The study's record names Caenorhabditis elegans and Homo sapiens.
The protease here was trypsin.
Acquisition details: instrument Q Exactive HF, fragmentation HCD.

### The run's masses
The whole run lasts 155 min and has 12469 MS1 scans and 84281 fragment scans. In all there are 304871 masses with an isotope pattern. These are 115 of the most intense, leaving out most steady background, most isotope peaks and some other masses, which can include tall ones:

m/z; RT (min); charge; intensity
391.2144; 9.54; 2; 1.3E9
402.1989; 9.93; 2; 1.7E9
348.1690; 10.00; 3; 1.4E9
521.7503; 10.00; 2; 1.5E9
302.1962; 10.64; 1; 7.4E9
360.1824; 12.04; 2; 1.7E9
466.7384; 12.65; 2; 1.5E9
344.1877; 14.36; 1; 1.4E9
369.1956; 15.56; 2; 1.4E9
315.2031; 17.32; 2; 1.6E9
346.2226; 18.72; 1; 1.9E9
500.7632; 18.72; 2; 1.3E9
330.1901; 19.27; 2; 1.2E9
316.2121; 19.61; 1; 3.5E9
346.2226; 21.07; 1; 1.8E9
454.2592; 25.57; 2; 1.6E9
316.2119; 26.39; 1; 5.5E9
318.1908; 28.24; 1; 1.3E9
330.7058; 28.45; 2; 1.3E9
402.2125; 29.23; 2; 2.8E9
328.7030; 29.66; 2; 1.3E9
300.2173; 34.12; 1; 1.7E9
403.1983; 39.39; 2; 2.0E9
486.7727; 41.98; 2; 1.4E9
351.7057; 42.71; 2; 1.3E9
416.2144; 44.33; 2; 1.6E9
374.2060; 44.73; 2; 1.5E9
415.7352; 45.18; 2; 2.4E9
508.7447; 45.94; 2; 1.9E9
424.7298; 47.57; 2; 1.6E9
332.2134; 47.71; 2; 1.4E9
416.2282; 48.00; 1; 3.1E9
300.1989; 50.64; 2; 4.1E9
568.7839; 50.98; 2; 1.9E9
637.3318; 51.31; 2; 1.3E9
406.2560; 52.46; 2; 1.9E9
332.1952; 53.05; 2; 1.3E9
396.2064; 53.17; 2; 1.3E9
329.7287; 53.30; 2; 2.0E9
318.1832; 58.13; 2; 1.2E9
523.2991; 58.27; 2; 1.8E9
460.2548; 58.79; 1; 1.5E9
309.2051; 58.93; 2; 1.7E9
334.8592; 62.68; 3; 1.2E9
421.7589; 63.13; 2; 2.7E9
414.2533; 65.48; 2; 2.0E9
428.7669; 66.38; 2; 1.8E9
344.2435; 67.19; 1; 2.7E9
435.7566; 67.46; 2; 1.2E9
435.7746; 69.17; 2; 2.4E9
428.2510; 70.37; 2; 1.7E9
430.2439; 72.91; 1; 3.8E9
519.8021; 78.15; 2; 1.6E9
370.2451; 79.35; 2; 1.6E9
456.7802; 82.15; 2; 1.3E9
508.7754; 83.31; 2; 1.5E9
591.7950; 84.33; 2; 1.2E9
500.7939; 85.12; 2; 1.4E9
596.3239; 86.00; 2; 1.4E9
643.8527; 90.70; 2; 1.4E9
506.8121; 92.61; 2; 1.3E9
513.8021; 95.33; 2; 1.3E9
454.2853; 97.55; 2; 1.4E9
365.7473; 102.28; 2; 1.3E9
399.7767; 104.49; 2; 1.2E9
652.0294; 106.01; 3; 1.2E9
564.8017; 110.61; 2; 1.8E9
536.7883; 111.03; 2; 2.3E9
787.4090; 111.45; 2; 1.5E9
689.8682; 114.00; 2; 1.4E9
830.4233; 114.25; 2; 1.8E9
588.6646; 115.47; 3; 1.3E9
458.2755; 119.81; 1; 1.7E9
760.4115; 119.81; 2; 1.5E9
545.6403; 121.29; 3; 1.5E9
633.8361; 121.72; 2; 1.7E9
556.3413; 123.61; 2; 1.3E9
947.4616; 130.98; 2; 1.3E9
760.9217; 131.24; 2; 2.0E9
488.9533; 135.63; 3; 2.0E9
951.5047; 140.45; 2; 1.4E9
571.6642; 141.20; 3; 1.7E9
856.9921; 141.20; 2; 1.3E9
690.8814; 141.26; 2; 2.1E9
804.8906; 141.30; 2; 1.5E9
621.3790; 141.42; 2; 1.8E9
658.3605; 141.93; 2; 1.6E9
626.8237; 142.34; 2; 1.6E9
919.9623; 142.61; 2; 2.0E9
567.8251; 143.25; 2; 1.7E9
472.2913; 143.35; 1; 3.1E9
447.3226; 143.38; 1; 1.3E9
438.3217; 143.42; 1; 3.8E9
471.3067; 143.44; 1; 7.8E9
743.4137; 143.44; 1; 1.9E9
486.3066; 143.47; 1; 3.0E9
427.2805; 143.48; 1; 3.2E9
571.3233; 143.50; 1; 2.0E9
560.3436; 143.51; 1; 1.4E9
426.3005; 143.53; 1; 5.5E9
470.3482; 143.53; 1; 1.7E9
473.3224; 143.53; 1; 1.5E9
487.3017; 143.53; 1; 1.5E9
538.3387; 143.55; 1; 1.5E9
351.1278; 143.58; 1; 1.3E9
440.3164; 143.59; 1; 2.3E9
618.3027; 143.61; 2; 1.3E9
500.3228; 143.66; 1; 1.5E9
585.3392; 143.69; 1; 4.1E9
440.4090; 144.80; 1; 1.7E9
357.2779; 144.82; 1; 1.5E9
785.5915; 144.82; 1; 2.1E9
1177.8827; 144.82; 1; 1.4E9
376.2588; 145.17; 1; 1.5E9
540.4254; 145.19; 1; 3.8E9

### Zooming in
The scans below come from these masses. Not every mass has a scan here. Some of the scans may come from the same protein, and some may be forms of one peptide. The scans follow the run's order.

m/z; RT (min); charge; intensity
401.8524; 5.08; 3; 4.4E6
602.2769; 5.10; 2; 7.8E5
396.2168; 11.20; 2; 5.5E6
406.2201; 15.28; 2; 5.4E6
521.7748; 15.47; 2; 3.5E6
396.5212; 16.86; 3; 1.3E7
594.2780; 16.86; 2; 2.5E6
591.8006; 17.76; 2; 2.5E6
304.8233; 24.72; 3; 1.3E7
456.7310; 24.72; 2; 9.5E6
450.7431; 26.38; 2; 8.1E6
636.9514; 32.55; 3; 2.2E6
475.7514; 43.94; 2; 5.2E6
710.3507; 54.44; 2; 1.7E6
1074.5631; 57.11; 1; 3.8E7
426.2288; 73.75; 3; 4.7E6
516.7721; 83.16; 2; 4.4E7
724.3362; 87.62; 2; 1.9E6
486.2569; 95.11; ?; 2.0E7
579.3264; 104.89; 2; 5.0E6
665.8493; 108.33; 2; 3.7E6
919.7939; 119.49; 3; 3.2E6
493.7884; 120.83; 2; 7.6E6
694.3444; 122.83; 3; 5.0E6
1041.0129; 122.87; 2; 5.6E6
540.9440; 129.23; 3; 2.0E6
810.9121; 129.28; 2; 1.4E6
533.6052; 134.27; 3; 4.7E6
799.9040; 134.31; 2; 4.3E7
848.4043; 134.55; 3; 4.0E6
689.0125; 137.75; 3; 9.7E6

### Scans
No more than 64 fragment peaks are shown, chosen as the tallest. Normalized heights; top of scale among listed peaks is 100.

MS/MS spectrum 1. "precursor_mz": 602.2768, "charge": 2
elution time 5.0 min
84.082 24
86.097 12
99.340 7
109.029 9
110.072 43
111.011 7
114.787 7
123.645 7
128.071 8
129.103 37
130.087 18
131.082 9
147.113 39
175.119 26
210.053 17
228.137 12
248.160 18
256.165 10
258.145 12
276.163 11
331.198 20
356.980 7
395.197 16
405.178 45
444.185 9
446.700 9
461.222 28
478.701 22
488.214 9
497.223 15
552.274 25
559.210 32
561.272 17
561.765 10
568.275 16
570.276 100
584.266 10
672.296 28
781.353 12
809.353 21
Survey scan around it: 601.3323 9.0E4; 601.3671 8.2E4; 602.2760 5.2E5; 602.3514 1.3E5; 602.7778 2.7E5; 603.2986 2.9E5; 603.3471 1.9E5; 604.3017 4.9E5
Candidates, best first:
1. RDGDDLHM[Oxidation]TK (prob. 99%)
From: DNaJ domain (Prokaryotic heat shock protein) (dnj-19, O16303)
Identified fragments: {"84.082": "Imm-K-NH3", "86.097": "Imm-L/I", "110.072": "Imm-H", "129.103": "y1-H2O", "130.087": "y1-NH3", "147.113": "y1", "248.160": "y2", "331.198": "y3-CH4SO", "395.197": "y3", "405.178": "b7(2+)", "444.185": "b4", "478.701": "b8(2+)", "559.210": "b5", "570.276": "parent-CH4SO(2+)", "672.296": "b6", "781.353": "a7", "809.353": "b7"}

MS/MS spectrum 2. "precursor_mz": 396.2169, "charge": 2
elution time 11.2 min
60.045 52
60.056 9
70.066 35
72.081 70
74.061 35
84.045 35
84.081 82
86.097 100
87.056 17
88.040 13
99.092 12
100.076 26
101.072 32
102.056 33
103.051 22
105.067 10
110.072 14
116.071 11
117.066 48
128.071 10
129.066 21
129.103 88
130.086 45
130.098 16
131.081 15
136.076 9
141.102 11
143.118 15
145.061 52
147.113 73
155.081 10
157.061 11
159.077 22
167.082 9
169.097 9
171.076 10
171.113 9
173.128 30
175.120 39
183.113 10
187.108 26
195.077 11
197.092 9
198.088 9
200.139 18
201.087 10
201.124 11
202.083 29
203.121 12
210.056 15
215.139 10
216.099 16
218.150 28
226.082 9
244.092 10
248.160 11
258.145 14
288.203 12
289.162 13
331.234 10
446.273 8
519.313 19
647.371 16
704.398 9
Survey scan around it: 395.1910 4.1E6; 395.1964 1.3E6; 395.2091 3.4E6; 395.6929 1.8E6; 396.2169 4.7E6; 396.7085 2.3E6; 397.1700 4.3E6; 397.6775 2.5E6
Candidates, best first:
1. SGGASTLAK (prob. 99%)
From: Mitochondrial glutamate carrier 1 (slc-25a18.1, Q93540)
Identified fragments: {"60.045": "a1", "74.061": "Imm-T", "84.081": "Imm-K-NH3", "86.097": "Imm-L/I", "117.066": "a2", "129.103": "y1-H2O", "130.086": "y1-NH3", "145.061": "b2", "147.113": "y1", "198.088": "int. GAS-H2O", "200.139": "y2-H2O", "201.124": "y2-NH3", "202.083": "b3", "216.099": "int. GAS", "218.150": "y2", "331.234": "y3", "519.313": "y5", "647.371": "y7", "704.398": "y8"}

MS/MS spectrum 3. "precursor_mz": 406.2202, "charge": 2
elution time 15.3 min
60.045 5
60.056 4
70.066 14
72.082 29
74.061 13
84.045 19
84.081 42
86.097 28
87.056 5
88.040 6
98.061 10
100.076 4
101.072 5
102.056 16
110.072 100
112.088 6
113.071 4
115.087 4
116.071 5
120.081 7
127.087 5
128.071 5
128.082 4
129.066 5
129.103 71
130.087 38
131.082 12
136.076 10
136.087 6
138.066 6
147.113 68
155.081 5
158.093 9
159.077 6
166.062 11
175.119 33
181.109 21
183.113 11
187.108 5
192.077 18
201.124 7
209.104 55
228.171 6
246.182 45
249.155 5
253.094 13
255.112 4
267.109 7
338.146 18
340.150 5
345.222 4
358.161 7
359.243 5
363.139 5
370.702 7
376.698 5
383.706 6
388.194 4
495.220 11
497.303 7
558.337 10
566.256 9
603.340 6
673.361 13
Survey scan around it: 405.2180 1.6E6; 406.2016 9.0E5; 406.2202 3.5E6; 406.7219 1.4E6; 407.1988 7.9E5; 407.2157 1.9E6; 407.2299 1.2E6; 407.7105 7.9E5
Candidates, best first:
1. AHELDVK (prob. 90%)
From: NOT2/NOT3/NOT5 C-terminal domain-containing protein (ntl-2, Q10923)
Identified fragments: {"72.082": "Imm-V", "84.045": "Imm-E-H2O", "84.081": "Imm-K-NH3", "86.097": "Imm-L/I", "88.040": "Imm-D", "102.056": "Imm-E", "110.072": "Imm-H", "129.103": "y1-H2O", "130.087": "y1-NH3", "147.113": "y1", "181.109": "a2", "209.104": "b2", "228.171": "y2-H2O", "246.182": "y2", "267.109": "int. HE", "338.146": "b3", "340.150": "int. ELD-H2O", "358.161": "int. ELD", "370.702": "y6(2+)", "495.220": "int. HELD", "566.256": "b5", "603.340": "y5"}

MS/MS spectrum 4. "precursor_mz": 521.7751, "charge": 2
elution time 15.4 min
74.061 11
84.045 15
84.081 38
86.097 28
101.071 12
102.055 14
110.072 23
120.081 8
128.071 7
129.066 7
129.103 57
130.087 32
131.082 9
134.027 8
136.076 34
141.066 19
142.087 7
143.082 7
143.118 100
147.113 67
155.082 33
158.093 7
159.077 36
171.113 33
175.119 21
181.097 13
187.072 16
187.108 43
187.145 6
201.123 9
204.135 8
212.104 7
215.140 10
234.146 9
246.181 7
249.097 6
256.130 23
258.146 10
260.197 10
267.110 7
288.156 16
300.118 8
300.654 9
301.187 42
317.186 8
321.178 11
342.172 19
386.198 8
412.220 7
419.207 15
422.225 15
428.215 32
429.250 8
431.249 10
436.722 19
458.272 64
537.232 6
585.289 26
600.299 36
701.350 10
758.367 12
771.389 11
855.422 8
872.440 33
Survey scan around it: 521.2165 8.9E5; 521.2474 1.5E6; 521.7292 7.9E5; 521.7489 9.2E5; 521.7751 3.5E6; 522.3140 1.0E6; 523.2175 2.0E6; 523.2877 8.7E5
Candidates, best first:
1. AVTK[Carboxymethyl]YTSSK (prob. 75%)
From: Probable histone H2B 3 (his-41, Q27484) (or a close relative), if the peptide is right
Identified fragments: {"74.061": "Imm-T", "84.081": "Imm-K-NH3", "129.103": "y1-H2O", "130.087": "y1-NH3", "136.076": "Imm-Y", "143.118": "a2", "147.113": "y1", "171.113": "b2", "234.146": "y2", "321.178": "y3", "386.198": "y6(2+)", "422.225": "y4", "436.722": "y7(2+)", "585.289": "y5", "771.389": "y6", "872.440": "y7"}

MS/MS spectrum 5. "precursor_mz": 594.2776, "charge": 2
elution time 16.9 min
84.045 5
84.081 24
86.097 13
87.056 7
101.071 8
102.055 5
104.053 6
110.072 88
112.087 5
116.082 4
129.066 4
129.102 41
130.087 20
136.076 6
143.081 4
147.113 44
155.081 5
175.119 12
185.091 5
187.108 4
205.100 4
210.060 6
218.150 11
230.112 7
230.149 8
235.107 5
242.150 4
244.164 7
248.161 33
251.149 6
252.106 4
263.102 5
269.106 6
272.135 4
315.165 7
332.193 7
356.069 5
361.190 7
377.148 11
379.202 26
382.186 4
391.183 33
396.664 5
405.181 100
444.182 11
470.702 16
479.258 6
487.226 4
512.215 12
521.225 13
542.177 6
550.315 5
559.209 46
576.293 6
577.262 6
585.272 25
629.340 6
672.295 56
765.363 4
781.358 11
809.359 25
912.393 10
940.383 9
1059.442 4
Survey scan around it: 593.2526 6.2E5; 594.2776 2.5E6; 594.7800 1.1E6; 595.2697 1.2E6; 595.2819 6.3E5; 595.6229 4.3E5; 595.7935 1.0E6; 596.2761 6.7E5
Relative to scan 1, this peptide measures about 16.00 Da lighter. Shared peaks include that scan's b4, b5, b6, b7, b7(2+), y1 and y2. Shifted by that mass, divided by the ion's charge: scan 1's b8(2+) to 470.702, y3 to 379.202.
Candidates, best first:
1. RDGDDLHMTK (prob. 99%)
From: DNaJ domain (Prokaryotic heat shock protein) (dnj-19, O16303)
Identified fragments: {"84.081": "Imm-K-NH3", "86.097": "Imm-L/I", "104.053": "Imm-M", "110.072": "Imm-H", "112.087": "Imm-R-NH3", "129.102": "y1-H2O", "130.087": "y1-NH3", "147.113": "y1", "230.149": "y2-H2O", "248.161": "y2", "251.149": "int. LH", "269.106": "int. HM", "272.135": "b2", "361.190": "y3-H2O", "379.202": "y3", "396.664": "b7-NH3(2+)", "405.181": "b7(2+)", "444.182": "b4", "470.702": "b8(2+)", "512.215": "b9-H2O(2+)", "521.225": "b9(2+)", "542.177": "b5-NH3", "559.209": "b5", "585.272": "parent-H2O(2+)", "629.340": "y5", "672.295": "b6", "781.358": "a7", "809.359": "b7", "940.383": "b8"}

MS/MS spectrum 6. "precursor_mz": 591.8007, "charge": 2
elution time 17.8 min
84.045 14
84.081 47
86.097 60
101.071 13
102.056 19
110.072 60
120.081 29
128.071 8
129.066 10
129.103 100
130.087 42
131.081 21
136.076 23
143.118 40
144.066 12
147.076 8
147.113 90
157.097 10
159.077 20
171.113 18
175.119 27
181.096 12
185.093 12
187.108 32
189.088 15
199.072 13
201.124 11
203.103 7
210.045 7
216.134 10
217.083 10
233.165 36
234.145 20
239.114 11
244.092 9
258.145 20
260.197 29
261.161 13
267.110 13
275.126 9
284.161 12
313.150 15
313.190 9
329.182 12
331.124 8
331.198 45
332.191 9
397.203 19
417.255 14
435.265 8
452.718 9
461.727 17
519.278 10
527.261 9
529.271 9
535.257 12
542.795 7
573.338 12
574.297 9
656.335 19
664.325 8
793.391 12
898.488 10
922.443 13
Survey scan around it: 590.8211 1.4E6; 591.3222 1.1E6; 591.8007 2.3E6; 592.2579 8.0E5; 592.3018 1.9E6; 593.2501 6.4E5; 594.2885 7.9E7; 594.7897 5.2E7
Candidates, best first:
1. LFEHHSTPSK (prob. 99%)
From: DFDF domain-containing protein (edc-3, Q21740)
Identified fragments: {"84.045": "Imm-E-H2O", "84.081": "Imm-K-NH3", "86.097": "Imm-L/I", "102.056": "Imm-E", "110.072": "Imm-H", "120.081": "Imm-F", "129.103": "y1-H2O", "130.087": "y1-NH3", "147.113": "y1", "157.097": "int. PS-CO", "185.093": "int. PS", "189.088": "int. ST", "216.134": "y2-H2O", "233.165": "a2", "234.145": "y2", "239.114": "int. EH-CO", "261.161": "b2", "267.110": "int. EH", "275.126": "int. HH", "313.190": "y3-H2O", "331.198": "y3", "397.203": "y7(2+)", "452.718": "y8-H2O(2+)", "461.727": "y8(2+)", "519.278": "y5", "527.261": "b4", "535.257": "y9(2+)", "656.335": "y6", "664.325": "b5", "793.391": "y7", "922.443": "y8"}

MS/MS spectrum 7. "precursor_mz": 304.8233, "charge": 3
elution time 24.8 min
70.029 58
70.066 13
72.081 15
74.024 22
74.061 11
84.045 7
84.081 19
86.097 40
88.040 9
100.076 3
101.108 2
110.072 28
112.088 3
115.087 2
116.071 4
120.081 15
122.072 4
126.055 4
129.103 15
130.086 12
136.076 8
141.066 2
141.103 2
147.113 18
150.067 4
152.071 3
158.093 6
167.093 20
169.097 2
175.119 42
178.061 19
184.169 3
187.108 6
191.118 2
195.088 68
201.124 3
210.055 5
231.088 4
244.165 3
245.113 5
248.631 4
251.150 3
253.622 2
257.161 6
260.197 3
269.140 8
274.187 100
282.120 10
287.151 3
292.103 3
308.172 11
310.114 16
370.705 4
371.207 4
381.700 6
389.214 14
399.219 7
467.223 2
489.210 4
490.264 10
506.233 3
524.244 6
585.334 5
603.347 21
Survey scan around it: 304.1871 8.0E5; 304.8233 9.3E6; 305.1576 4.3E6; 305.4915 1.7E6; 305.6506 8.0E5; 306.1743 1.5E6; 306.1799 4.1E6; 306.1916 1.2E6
Candidates, best first:
1. N[Deamidated]GHLTDVR (prob. 99%)
From: NADH dehydrogenase [ubiquinone] 1 alpha subcomplex subunit 6 (nuo-3, O18236)
Identified fragments: {"72.081": "Imm-V", "74.061": "Imm-T", "86.097": "Imm-L/I", "88.040": "a1", "110.072": "Imm-H", "112.088": "Imm-R-NH3", "158.093": "y1-NH3", "167.093": "int. GH-CO", "175.119": "y1", "195.088": "int. GH", "251.150": "int. HL", "253.622": "b5-H2O(2+)", "257.161": "y2-NH3", "274.187": "y2", "282.120": "a3", "292.103": "b3-H2O", "308.172": "int. GHL", "310.114": "b3", "370.705": "y6(2+)", "371.207": "y3-H2O", "389.214": "y3", "399.219": "y7(2+)", "467.223": "int. HLTD", "490.264": "y4", "506.233": "b5-H2O", "524.244": "b5", "585.334": "y5-H2O", "603.347": "y5"}

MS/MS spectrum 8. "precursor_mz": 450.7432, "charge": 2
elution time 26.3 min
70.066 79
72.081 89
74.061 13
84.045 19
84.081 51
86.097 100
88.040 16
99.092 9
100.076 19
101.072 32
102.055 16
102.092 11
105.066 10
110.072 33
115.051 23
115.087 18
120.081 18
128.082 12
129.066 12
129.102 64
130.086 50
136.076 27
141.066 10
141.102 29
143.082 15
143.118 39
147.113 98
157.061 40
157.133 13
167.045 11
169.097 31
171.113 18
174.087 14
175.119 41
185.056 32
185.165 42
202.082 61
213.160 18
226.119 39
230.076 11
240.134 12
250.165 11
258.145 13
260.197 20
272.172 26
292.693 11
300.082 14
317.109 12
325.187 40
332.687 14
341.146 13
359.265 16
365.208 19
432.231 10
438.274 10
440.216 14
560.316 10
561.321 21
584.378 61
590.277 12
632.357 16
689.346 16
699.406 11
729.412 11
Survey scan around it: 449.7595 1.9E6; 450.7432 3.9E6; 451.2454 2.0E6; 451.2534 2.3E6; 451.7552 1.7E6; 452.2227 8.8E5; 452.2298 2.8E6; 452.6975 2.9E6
Candidates, best first:
1. SNDPQVIK (prob. 98%)
From: Secreted protein (CELE_Y41C4A.18, Q8I4D4)
Identified fragments: {"70.066": "Imm-P", "72.081": "Imm-V", "84.045": "Imm-Q-NH3", "84.081": "Imm-K-NH3", "86.097": "Imm-L/I", "88.040": "Imm-D", "101.072": "Imm-Q", "129.102": "y1-H2O", "130.086": "y1-NH3", "147.113": "y1", "174.087": "a2", "185.056": "b2-NH3", "202.082": "b2", "260.197": "y2", "292.693": "y5(2+)", "300.082": "b3-NH3", "317.109": "b3", "325.187": "int. PQV", "341.146": "int. DPQ", "359.265": "y3", "438.274": "int. PQVI", "440.216": "int. DPQV", "584.378": "y5", "699.406": "y6"}

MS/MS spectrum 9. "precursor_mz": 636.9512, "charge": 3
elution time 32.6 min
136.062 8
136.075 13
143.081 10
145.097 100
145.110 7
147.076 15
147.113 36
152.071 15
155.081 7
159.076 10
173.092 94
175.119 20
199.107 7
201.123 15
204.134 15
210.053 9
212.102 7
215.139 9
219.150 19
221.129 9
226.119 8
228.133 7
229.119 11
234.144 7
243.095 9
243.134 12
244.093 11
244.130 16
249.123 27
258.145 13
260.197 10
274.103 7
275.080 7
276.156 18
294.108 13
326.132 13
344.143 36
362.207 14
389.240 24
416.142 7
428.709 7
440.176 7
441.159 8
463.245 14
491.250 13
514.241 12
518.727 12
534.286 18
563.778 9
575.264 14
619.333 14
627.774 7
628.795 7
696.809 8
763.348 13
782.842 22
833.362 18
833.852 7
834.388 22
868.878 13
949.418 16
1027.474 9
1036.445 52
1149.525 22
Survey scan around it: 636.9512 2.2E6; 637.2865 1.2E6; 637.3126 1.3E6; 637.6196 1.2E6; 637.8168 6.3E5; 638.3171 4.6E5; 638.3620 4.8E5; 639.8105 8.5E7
Candidates, best first:
1. TAATGDNELSDANDAC[Carbamidomethyl]RK (prob. 99%)
From: DUF19 domain-containing protein (CELE_D1086.11, C6KRN4)
Identified fragments: {"143.081": "int. AA", "145.097": "a2", "147.113": "y1", "155.081": "b2-H2O", "159.076": "int. TG", "173.092": "b2", "201.123": "int. LS", "215.139": "int. EL-CO", "226.119": "b3-H2O", "243.134": "int. EL", "244.093": "int. NE", "244.130": "b3", "274.103": "int. TGD", "416.142": "int. GDNE", "463.245": "y3", "518.727": "y9(2+)", "534.286": "y4", "575.264": "y10(2+)", "696.809": "y12(2+)", "763.348": "y6", "782.842": "y14(2+)", "833.362": "y15(2+)", "834.388": "y7", "868.878": "y16(2+)", "949.418": "y8", "1036.445": "y9", "1149.525": "y10"}

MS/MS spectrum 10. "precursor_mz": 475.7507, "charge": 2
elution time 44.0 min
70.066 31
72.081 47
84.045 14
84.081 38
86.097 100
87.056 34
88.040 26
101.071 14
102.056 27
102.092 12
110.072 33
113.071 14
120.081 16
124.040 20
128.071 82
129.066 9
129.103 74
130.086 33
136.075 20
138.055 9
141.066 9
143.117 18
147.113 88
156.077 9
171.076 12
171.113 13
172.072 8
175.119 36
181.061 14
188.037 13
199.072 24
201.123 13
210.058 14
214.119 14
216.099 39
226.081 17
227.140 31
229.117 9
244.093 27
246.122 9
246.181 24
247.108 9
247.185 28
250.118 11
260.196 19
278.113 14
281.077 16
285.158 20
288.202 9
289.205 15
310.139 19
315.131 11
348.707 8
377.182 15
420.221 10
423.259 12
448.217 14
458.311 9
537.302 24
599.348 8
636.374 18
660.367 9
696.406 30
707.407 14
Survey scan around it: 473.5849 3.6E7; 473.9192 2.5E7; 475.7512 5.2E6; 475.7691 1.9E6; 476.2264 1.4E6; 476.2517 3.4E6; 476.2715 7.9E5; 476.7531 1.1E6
Candidates, best first:
1. NEAVNYIK (prob. 99%)
From: Charged multivesicular body protein 1b (did-2, Q9TXI3)
Identified fragments: {"72.081": "Imm-V", "84.045": "Imm-E-H2O", "84.081": "Imm-K-NH3", "86.097": "Imm-L/I", "87.056": "a1", "102.056": "Imm-E", "129.103": "y1-H2O", "130.086": "y1-NH3", "136.075": "Imm-Y", "147.113": "y1", "216.099": "a2", "226.081": "b2-H2O", "244.093": "b2", "260.196": "y2", "285.158": "int. AVN", "315.131": "b3", "377.182": "int. VNY", "423.259": "y3", "448.217": "int. AVNY", "537.302": "y4", "636.374": "y5", "707.407": "y6"}

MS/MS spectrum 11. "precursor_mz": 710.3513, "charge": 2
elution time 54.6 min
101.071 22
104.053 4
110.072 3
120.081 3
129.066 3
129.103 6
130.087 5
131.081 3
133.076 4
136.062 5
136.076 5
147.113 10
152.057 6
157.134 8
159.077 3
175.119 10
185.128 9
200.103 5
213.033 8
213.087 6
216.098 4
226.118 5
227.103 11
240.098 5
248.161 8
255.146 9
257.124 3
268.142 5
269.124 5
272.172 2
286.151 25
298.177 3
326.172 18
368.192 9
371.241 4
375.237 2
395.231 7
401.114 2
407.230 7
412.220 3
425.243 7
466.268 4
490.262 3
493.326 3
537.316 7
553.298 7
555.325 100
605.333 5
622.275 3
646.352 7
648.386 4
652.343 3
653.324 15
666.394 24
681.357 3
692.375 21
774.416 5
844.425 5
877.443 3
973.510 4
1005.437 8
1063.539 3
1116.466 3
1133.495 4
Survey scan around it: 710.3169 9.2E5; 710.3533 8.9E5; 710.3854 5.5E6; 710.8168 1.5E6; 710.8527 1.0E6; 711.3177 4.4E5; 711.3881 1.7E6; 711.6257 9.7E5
Candidates, best first:
1. MPQSVSGQPTPYK (prob. 90%)
From: NOT2/NOT3/NOT5 C-terminal domain-containing protein (ntl-2, Q10923)
Identified fragments: {"101.071": "Imm-Q", "104.053": "Imm-M", "129.103": "y1-H2O", "130.087": "y1-NH3", "136.076": "Imm-Y", "147.113": "y1", "407.230": "y3", "490.262": "y4-H2O", "605.333": "y5", "877.443": "y8", "1063.539": "y10"}

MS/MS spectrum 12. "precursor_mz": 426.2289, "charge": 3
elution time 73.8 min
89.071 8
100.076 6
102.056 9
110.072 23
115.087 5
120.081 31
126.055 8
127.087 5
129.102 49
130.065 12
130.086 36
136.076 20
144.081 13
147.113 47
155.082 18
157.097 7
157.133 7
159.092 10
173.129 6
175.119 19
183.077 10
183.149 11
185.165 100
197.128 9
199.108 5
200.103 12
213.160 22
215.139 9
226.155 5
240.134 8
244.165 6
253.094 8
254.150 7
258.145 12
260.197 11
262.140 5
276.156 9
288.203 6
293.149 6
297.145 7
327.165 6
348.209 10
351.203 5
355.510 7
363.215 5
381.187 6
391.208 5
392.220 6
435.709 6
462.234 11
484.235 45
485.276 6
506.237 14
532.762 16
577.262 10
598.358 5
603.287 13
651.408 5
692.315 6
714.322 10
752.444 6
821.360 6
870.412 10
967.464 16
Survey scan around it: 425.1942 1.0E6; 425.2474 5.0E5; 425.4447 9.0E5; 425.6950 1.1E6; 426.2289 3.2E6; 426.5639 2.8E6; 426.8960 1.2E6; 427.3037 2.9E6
Candidates, best first:
1. IVPPGVHDWEK (prob. 99%)
From: Ubiquinone biosynthesis O-methyltransferase, mitochondrial (coq-3, O18235)
Identified fragments: {"102.056": "Imm-E", "110.072": "Imm-H", "127.087": "int. PG-CO", "129.102": "y1-H2O", "130.086": "y1-NH3", "147.113": "y1", "155.082": "int. PG", "157.097": "int. GV", "159.092": "Imm-W", "185.165": "a2", "197.128": "int. VP", "213.160": "b2", "253.094": "int. HD", "254.150": "int. PGV", "258.145": "y2-H2O", "276.156": "y2", "351.203": "int. VPPG", "355.510": "y9(3+)", "391.208": "int. PGVH", "435.709": "y7(2+)", "462.234": "y3", "484.235": "y8(2+)", "506.237": "int. PGVHD", "532.762": "y9(2+)", "577.262": "y4", "603.287": "int. PPGVHD", "692.315": "int. PGVHDW", "714.322": "y5", "870.412": "y7", "967.464": "y8"}

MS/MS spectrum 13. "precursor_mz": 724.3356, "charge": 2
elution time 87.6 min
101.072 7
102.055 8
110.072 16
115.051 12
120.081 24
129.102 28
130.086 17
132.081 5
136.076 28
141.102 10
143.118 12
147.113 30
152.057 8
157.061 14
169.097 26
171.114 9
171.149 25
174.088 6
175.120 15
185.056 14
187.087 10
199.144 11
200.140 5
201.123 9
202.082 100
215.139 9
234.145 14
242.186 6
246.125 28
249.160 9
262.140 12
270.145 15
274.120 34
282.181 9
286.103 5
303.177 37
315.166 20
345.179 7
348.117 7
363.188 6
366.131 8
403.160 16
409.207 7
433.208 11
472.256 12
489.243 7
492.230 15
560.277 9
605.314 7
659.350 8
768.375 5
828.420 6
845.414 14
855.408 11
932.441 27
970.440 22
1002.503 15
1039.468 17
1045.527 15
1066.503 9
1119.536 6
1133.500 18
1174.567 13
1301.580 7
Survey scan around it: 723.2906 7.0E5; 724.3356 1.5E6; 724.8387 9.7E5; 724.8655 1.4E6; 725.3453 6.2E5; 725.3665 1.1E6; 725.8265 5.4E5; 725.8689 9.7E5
Candidates, best first:
1. SNLYDSYIEESK (prob. 99%)
From: DNA repair protein rad-50 (rad-50, O44199)
Identified fragments: {"102.055": "Imm-E", "129.102": "y1-H2O", "130.086": "y1-NH3", "136.076": "Imm-Y", "147.113": "y1", "174.088": "a2", "185.056": "b2-NH3", "202.082": "b2", "234.145": "y2", "315.166": "b3", "345.179": "y3-H2O", "348.117": "int. YDS-H2O", "363.188": "y3", "366.131": "int. YDS", "492.230": "y4", "605.314": "y5", "768.375": "y6", "855.408": "y7", "970.440": "y8", "1133.500": "y9"}

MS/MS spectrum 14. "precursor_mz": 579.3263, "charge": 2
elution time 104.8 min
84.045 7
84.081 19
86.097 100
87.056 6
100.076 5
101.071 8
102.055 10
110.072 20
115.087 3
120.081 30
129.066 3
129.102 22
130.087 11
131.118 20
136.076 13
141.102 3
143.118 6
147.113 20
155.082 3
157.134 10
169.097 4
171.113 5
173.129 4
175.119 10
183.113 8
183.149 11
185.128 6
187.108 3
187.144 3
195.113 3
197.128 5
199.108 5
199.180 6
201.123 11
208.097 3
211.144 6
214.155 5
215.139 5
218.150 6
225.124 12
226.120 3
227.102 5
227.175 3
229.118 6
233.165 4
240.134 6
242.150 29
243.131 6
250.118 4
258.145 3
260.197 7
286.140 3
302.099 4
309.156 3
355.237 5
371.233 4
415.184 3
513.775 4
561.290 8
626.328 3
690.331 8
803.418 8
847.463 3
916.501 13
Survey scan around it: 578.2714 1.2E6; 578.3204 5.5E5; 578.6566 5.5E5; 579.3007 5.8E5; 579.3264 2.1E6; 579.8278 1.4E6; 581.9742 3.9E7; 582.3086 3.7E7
Candidates, best first:
1. LQLLEGDELK (prob. 99%)
From: Large subunit GTPase 1 homolog (C53H9.2, O01826)
Identified fragments: {"84.045": "Imm-E-H2O", "84.081": "Imm-K-NH3", "86.097": "Imm-L/I", "101.071": "Imm-Q", "102.055": "Imm-E", "129.102": "y1-H2O", "130.087": "y1-NH3", "147.113": "y1", "199.180": "int. LL-CO", "214.155": "a2", "225.124": "b2-NH3", "227.175": "int. LL", "242.150": "b2", "260.197": "y2", "302.099": "int. EGD", "355.237": "b3", "371.233": "y3-H2O", "415.184": "int. LEGD", "513.775": "y9-H2O(2+)", "561.290": "y5", "690.331": "y6", "803.418": "y7", "916.501": "y8"}

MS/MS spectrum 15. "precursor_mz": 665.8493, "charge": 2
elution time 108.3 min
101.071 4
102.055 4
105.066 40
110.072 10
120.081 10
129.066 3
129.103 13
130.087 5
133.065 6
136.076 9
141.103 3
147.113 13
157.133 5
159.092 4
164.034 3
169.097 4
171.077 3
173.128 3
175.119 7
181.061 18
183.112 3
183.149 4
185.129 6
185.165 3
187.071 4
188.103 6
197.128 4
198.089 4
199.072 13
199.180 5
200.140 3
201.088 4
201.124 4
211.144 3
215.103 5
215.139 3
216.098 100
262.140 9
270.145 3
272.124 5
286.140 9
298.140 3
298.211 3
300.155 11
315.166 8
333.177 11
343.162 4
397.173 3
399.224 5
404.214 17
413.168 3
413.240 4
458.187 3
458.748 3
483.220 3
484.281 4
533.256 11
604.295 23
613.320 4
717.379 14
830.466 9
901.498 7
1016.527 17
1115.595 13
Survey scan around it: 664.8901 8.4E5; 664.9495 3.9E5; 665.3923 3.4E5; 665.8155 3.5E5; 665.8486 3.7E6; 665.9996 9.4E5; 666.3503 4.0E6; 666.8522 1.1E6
Candidates, best first:
1. SQVDALIAEAADK (prob. 99%)
From: Charged multivesicular body protein 1b (did-2, Q9TXI3)
Identified fragments: {"101.071": "Imm-Q", "102.055": "Imm-E", "129.103": "y1-H2O", "130.087": "y1-NH3", "147.113": "y1", "157.133": "int. AL-CO", "185.129": "int. AL", "187.071": "int. DA", "188.103": "a2", "198.089": "b2-H2O", "199.072": "b2-NH3", "201.088": "int. AE", "215.103": "int. VD", "216.098": "b2", "262.140": "y2", "272.124": "int. AEA", "286.140": "int. VDA", "298.140": "b3-NH3", "298.211": "int. ALI", "300.155": "int. DAL", "315.166": "b3", "333.177": "y3", "343.162": "int. QVD", "399.224": "int. VDAL", "404.214": "y4", "413.168": "b4-NH3", "413.240": "int. DALI", "483.220": "b5-H2O", "533.256": "y5", "604.295": "y6", "613.320": "y12-H2O(2+)", "717.379": "y7", "830.466": "y8", "901.498": "y9", "1016.527": "y10", "1115.595": "y11"}

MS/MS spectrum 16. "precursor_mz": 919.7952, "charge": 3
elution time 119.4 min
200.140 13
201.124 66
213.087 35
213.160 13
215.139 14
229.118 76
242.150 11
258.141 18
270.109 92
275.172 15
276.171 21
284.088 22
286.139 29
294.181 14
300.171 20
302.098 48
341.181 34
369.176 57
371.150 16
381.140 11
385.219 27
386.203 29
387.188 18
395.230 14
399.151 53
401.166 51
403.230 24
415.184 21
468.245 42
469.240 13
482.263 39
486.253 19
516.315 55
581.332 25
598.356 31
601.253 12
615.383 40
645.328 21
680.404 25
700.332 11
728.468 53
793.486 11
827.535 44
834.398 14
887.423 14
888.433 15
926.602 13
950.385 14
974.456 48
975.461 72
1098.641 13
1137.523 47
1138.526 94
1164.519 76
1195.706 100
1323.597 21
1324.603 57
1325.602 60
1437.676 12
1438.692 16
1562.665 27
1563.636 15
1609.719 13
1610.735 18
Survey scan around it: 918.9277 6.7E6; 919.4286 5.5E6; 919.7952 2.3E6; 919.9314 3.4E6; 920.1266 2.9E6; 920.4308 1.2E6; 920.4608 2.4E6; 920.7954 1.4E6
Candidates, best first:
1. ITFKGDGDQSDPDGEPGDVVIVIQQK (prob. 90%)
From: DNaJ domain (Prokaryotic heat shock protein) (dnj-19, O16303)
Identified fragments: {"215.139": "b2", "258.141": "y2-NH3", "270.109": "int. PDG", "275.172": "y2", "284.088": "int. DGE-H2O", "302.098": "int. DGE", "369.176": "int. PGDV", "385.219": "y3-H2O", "386.203": "y3-NH3", "399.151": "int. PDGE", "403.230": "y3", "468.245": "int. PGDVV", "516.315": "y4", "581.332": "int. PGDVVI", "598.356": "y11(2+)", "615.383": "y5", "645.328": "b6-NH3", "728.468": "y6", "827.535": "y7", "834.398": "b8", "926.602": "y8", "1164.519": "b11", "1195.706": "y11", "1562.665": "b15"}
Looks chimeric with: VEGDLWYSNQYSTFK (2+), giving b2 229.118, b3 286.139, y2 294.181, y3 395.230, b4 401.166, y4 482.263, b6 700.332, y7 887.423, y8 974.456, y9 1137.523, y10 1323.597

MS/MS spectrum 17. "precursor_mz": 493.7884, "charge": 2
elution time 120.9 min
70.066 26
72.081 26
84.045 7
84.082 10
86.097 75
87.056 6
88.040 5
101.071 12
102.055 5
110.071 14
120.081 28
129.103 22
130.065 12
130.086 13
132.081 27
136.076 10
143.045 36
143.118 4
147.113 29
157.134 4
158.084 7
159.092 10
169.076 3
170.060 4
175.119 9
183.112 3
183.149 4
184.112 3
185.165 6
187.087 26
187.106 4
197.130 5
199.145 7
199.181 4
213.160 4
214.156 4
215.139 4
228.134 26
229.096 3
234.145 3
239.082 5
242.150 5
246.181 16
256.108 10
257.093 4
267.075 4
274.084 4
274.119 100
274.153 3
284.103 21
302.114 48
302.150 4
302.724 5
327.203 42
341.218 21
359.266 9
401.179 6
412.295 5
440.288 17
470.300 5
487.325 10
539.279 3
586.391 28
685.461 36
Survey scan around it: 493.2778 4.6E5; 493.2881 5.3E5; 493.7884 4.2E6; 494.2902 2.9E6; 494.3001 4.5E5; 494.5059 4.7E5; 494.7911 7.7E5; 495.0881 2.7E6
Candidates, best first: not identified

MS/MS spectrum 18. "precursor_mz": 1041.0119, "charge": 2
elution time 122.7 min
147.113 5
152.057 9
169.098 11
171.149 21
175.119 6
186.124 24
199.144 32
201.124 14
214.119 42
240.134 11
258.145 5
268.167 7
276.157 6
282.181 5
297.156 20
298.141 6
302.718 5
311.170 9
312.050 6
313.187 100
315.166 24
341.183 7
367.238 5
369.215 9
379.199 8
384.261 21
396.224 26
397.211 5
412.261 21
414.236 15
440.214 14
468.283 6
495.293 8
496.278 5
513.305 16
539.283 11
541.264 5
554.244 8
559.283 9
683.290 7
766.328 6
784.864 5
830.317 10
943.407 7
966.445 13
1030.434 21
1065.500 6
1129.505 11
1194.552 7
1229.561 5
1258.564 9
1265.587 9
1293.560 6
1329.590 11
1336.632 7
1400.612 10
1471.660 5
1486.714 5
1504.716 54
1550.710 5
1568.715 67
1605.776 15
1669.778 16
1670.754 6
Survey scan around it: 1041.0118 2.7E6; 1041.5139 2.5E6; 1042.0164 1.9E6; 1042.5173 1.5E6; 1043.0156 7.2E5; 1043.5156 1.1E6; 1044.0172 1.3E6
Candidates, best first:
1. VVNVTPAAAEVSLM[Oxidation]EYDEK (prob. 99%)
From: DNaJ domain (Prokaryotic heat shock protein) (dnj-19, O16303)
Identified fragments: {"147.113": "y1", "169.098": "int. PA", "171.149": "a2", "186.124": "int. VN-CO", "199.144": "b2", "201.124": "int. VT", "214.119": "int. VN", "240.134": "int. PAA", "258.145": "y2-H2O", "276.157": "y2", "297.156": "int. NVT-H2O", "311.170": "int. PAAA", "313.187": "b3", "315.166": "int. NVT", "341.183": "int. TPAA", "369.215": "int. VTPA", "384.261": "a4", "412.261": "b4", "414.236": "int. VNVT", "440.214": "int. PAAAE", "495.293": "b5-H2O", "496.278": "b5-NH3", "513.305": "b5", "539.283": "int. PAAAEV", "554.244": "y4", "683.290": "y5", "766.328": "y6-CH4SO", "784.864": "y14(2+)", "830.317": "y6", "943.407": "y7", "966.445": "y8-CH4SO", "1030.434": "y8", "1129.505": "y9", "1194.552": "y10-CH4SO", "1258.564": "y10", "1265.587": "y11-CH4SO", "1329.590": "y11", "1336.632": "y12-CH4SO", "1400.612": "y12", "1471.660": "y13", "1504.716": "y14-CH4SO", "1550.710": "y14-H2O", "1568.715": "y14", "1669.778": "y15"}

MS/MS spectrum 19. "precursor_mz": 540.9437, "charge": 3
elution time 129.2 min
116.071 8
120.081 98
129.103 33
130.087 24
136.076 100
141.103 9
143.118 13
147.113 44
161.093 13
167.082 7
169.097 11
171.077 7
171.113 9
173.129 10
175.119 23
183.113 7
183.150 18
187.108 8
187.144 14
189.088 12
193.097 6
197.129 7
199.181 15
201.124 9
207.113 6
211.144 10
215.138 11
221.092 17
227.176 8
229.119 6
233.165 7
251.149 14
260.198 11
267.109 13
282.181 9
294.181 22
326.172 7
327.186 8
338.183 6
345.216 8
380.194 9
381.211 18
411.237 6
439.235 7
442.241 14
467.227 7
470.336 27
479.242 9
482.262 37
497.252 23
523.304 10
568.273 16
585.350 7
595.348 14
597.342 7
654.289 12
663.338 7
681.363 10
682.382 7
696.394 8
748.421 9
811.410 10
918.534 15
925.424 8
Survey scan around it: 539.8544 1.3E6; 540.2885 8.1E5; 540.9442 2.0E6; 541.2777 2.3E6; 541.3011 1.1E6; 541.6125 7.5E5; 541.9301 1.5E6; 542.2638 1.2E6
Candidates, best first:
1. TSIHELEDTLTSFK (prob. 99%)
From: DNA repair protein rad-50 (rad-50, O44199)
Identified fragments: {"120.081": "Imm-F", "129.103": "y1-H2O", "130.087": "y1-NH3", "147.113": "y1", "161.093": "a2", "171.077": "b2-H2O", "189.088": "b2", "294.181": "y2", "338.183": "int. SIH", "380.194": "int. IHE", "381.211": "y3", "411.237": "a4", "439.235": "b4", "467.227": "int. SIHE", "482.262": "y4", "568.273": "b5", "595.348": "y5", "663.338": "b6-H2O", "681.363": "b6", "696.394": "y6", "811.410": "y7", "925.424": "b8"}

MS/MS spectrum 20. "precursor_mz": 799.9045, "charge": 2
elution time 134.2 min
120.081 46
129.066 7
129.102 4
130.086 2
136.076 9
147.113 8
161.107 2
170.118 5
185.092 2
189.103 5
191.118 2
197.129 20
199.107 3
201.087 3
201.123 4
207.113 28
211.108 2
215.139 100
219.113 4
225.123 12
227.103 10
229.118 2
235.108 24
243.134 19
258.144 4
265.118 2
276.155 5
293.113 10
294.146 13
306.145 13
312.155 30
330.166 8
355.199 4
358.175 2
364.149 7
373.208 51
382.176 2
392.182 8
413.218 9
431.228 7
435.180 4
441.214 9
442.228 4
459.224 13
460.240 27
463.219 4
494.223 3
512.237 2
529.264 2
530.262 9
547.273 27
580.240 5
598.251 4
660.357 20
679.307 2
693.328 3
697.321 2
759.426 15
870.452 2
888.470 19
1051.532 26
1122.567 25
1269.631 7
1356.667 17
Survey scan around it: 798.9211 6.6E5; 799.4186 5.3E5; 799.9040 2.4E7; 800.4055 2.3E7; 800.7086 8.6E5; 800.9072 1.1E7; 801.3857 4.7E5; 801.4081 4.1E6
Candidates, best first:
1. EISFAYEVLSSPEK (prob. 99%)
From: DNaJ domain (Prokaryotic heat shock protein) (dnj-19, O16303)
Identified fragments: {"120.081": "Imm-F", "129.102": "y1-H2O", "130.086": "y1-NH3", "136.076": "Imm-Y", "147.113": "y1", "185.092": "int. SP", "191.118": "int. FA-CO", "199.107": "int. PE-CO", "201.123": "int. IS", "207.113": "int. SF-CO", "211.108": "int. EV-H2O", "215.139": "a2", "219.113": "int. FA", "225.123": "b2-H2O", "227.103": "int. PE", "229.118": "int. EV", "235.108": "int. SF", "243.134": "b2", "258.144": "y2-H2O", "265.118": "int. YE-CO", "276.155": "y2", "293.113": "int. YE", "306.145": "int. SFA", "312.155": "b3-H2O", "330.166": "b3", "355.199": "y3-H2O", "364.149": "int. AYE", "373.208": "y3", "382.176": "int. FAY", "392.182": "int. YEV", "442.228": "y4-H2O", "459.224": "b4-H2O", "460.240": "y4", "463.219": "int. AYEV", "529.264": "y5-H2O", "530.262": "b5-H2O", "547.273": "y5", "660.357": "y6", "693.328": "b6-H2O", "759.426": "y7", "870.452": "y8-H2O", "888.470": "y8", "1051.532": "y9", "1122.567": "y10", "1269.631": "y11", "1356.667": "y12"}

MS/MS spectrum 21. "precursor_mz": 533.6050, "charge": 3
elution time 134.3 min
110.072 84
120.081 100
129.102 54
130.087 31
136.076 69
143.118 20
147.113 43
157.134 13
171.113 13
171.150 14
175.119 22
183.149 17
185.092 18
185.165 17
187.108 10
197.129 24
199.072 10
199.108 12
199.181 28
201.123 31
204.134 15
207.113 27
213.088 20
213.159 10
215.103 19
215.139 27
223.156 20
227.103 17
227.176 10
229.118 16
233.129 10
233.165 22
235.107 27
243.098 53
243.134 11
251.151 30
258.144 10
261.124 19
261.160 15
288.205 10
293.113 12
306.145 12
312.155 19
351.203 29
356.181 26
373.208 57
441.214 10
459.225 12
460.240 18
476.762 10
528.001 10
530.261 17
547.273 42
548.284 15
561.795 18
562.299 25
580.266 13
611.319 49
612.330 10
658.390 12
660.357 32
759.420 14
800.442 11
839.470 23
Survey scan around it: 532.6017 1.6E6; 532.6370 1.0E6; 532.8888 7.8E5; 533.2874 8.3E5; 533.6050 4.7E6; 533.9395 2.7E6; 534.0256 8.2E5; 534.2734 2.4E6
The same neutral mass as scan 20, in a different charge state and at about the same time. Recurring here: scan 20's b2, y1, y3, y4, y5, y6 and y7.
Candidates, best first:
1. EISFAYEVLSSPEK (prob. 99%)
From: DNaJ domain (Prokaryotic heat shock protein) (dnj-19, O16303)
Identified fragments: {"120.081": "Imm-F", "129.102": "y1-H2O", "130.087": "y1-NH3", "136.076": "Imm-Y", "147.113": "y1", "187.108": "y3(2+)", "215.139": "a2", "243.134": "b2", "258.144": "y2-H2O", "306.145": "int. SFA", "312.155": "b3-H2O", "356.181": "y3-NH3", "373.208": "y3", "459.225": "b4-H2O", "460.240": "y4", "530.261": "b5-H2O", "547.273": "y5", "660.357": "y6", "759.420": "y7"}

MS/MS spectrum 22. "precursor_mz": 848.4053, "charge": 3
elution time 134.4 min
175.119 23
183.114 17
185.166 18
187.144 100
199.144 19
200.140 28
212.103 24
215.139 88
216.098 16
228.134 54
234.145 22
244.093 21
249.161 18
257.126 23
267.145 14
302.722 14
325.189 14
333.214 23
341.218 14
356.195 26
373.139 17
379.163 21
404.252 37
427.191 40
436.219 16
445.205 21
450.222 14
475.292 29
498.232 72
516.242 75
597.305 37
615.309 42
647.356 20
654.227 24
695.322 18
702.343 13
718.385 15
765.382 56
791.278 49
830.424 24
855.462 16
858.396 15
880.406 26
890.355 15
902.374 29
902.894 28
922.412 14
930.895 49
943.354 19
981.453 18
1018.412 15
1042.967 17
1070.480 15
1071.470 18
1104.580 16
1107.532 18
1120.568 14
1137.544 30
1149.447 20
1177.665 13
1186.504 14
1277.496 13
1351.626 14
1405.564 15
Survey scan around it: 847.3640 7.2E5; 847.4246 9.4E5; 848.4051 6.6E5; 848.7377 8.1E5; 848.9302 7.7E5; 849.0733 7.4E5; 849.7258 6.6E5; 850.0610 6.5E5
Candidates, best first: no reliable match

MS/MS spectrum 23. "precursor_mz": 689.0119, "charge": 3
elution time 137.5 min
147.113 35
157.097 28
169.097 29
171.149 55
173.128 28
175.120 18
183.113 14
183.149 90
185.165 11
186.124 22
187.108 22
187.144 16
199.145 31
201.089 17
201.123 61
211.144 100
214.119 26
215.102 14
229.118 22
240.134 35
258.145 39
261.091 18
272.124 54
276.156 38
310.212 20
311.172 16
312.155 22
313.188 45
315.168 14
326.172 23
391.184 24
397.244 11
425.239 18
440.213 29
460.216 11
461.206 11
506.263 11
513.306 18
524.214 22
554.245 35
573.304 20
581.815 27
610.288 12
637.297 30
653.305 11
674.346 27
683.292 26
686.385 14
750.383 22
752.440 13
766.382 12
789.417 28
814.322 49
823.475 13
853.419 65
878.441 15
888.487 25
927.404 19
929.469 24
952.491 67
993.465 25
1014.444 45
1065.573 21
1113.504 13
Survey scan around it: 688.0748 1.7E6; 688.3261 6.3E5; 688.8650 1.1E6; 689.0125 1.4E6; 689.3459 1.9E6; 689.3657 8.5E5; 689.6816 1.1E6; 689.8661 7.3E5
Against scan 18, the neutral mass is about 16.00 Da lighter. Recurring here: that scan's b2, b3, b5, y1, y2, y4 and y5. Moved by the same mass: that scan's y6 to 814.322, y7 to 927.404, y8 to 1014.444, y9 to 1113.504.
Candidates, best first:
1. VVNVTPAAAEVSLMEYDEK (prob. 99%)
From: DNaJ domain (Prokaryotic heat shock protein) (dnj-19, O16303)
Identified fragments: {"147.113": "y1", "171.149": "a2", "199.145": "b2", "214.119": "int. AAA", "240.134": "int. PAA", "258.145": "y2-H2O", "272.124": "int. AAE", "276.156": "y2", "311.172": "int. PAAA", "313.188": "b3", "315.168": "int. NVT", "391.184": "y3", "440.213": "int. PAAAE", "461.206": "int. SLME", "513.306": "b5", "554.245": "y4", "683.292": "y5", "752.440": "b8", "814.322": "y6", "823.475": "b9", "927.404": "y7", "952.491": "b10", "1014.444": "y8", "1113.504": "y9"}

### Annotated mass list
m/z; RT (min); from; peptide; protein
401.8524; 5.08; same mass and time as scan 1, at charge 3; RDGDDLHM[Oxidation]TK; dnj-19
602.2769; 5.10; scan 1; RDGDDLHM[Oxidation]TK; dnj-19
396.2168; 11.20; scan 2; SGGASTLAK; slc-25a18.1
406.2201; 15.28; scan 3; AHELDVK; ntl-2
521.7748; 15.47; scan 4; AVTK[Carboxymethyl]YTSSK (uncertain); his-41 (or a close relative), if the peptide is right
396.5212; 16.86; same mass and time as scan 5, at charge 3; RDGDDLHMTK; dnj-19
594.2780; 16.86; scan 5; RDGDDLHMTK; dnj-19
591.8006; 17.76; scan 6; LFEHHSTPSK; edc-3
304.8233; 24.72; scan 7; N[Deamidated]GHLTDVR; nuo-3
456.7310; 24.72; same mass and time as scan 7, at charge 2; N[Deamidated]GHLTDVR; nuo-3
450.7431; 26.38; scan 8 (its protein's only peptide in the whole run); SNDPQVIK; Secreted protein (Q8I4D4) (rests on one peptide)
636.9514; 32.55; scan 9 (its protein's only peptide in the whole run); TAATGDNELSDANDAC[Carbamidomethyl]RK; DUF19 domain-containing protein (C6KRN4) (rests on one peptide)
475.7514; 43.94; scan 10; NEAVNYIK; did-2
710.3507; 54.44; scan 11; MPQSVSGQPTPYK; ntl-2
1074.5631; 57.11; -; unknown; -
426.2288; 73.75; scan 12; IVPPGVHDWEK; coq-3
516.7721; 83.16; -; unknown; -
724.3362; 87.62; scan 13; SNLYDSYIEESK; rad-50
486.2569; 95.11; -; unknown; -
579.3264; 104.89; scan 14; LQLLEGDELK; C53H9.2
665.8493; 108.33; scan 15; SQVDALIAEAADK; did-2
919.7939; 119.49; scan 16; ITFKGDGDQSDPDGEPGDVVIVIQQK; dnj-19
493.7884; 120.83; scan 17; unknown; -
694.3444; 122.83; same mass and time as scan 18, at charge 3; VVNVTPAAAEVSLM[Oxidation]EYDEK; dnj-19
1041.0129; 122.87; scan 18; VVNVTPAAAEVSLM[Oxidation]EYDEK; dnj-19
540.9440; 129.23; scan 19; TSIHELEDTLTSFK; rad-50
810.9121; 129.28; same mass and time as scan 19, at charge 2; TSIHELEDTLTSFK; rad-50
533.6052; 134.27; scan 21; EISFAYEVLSSPEK; dnj-19
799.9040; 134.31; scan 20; EISFAYEVLSSPEK; dnj-19
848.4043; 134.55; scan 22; unknown; -
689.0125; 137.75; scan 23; VVNVTPAAAEVSLMEYDEK; dnj-19

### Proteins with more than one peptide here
- Scans 1, 5, 16, 18, 20, 21 and 23: 4 peptides of DNaJ domain (Prokaryotic heat shock protein) (dnj-19, O16303). These scans cover residues 54-67, 257-282, 289-298 and 388-406 of its 439 residues.
- Scans 3 and 11: 2 peptides of NOT2/NOT3/NOT5 C-terminal domain-containing protein (ntl-2, Q10923). These scans cover residues 239-245 and 356-368 of its 444 residues.
- Scans 10 and 15: 2 peptides of Charged multivesicular body protein 1b (did-2, Q9TXI3). These scans cover residues 66-73 and 153-165 of its 205 residues.
- Scans 13 and 19: 2 peptides of DNA repair protein rad-50 (rad-50, O44199). These scans cover residues 259-272 and 650-661 of its 1298 residues.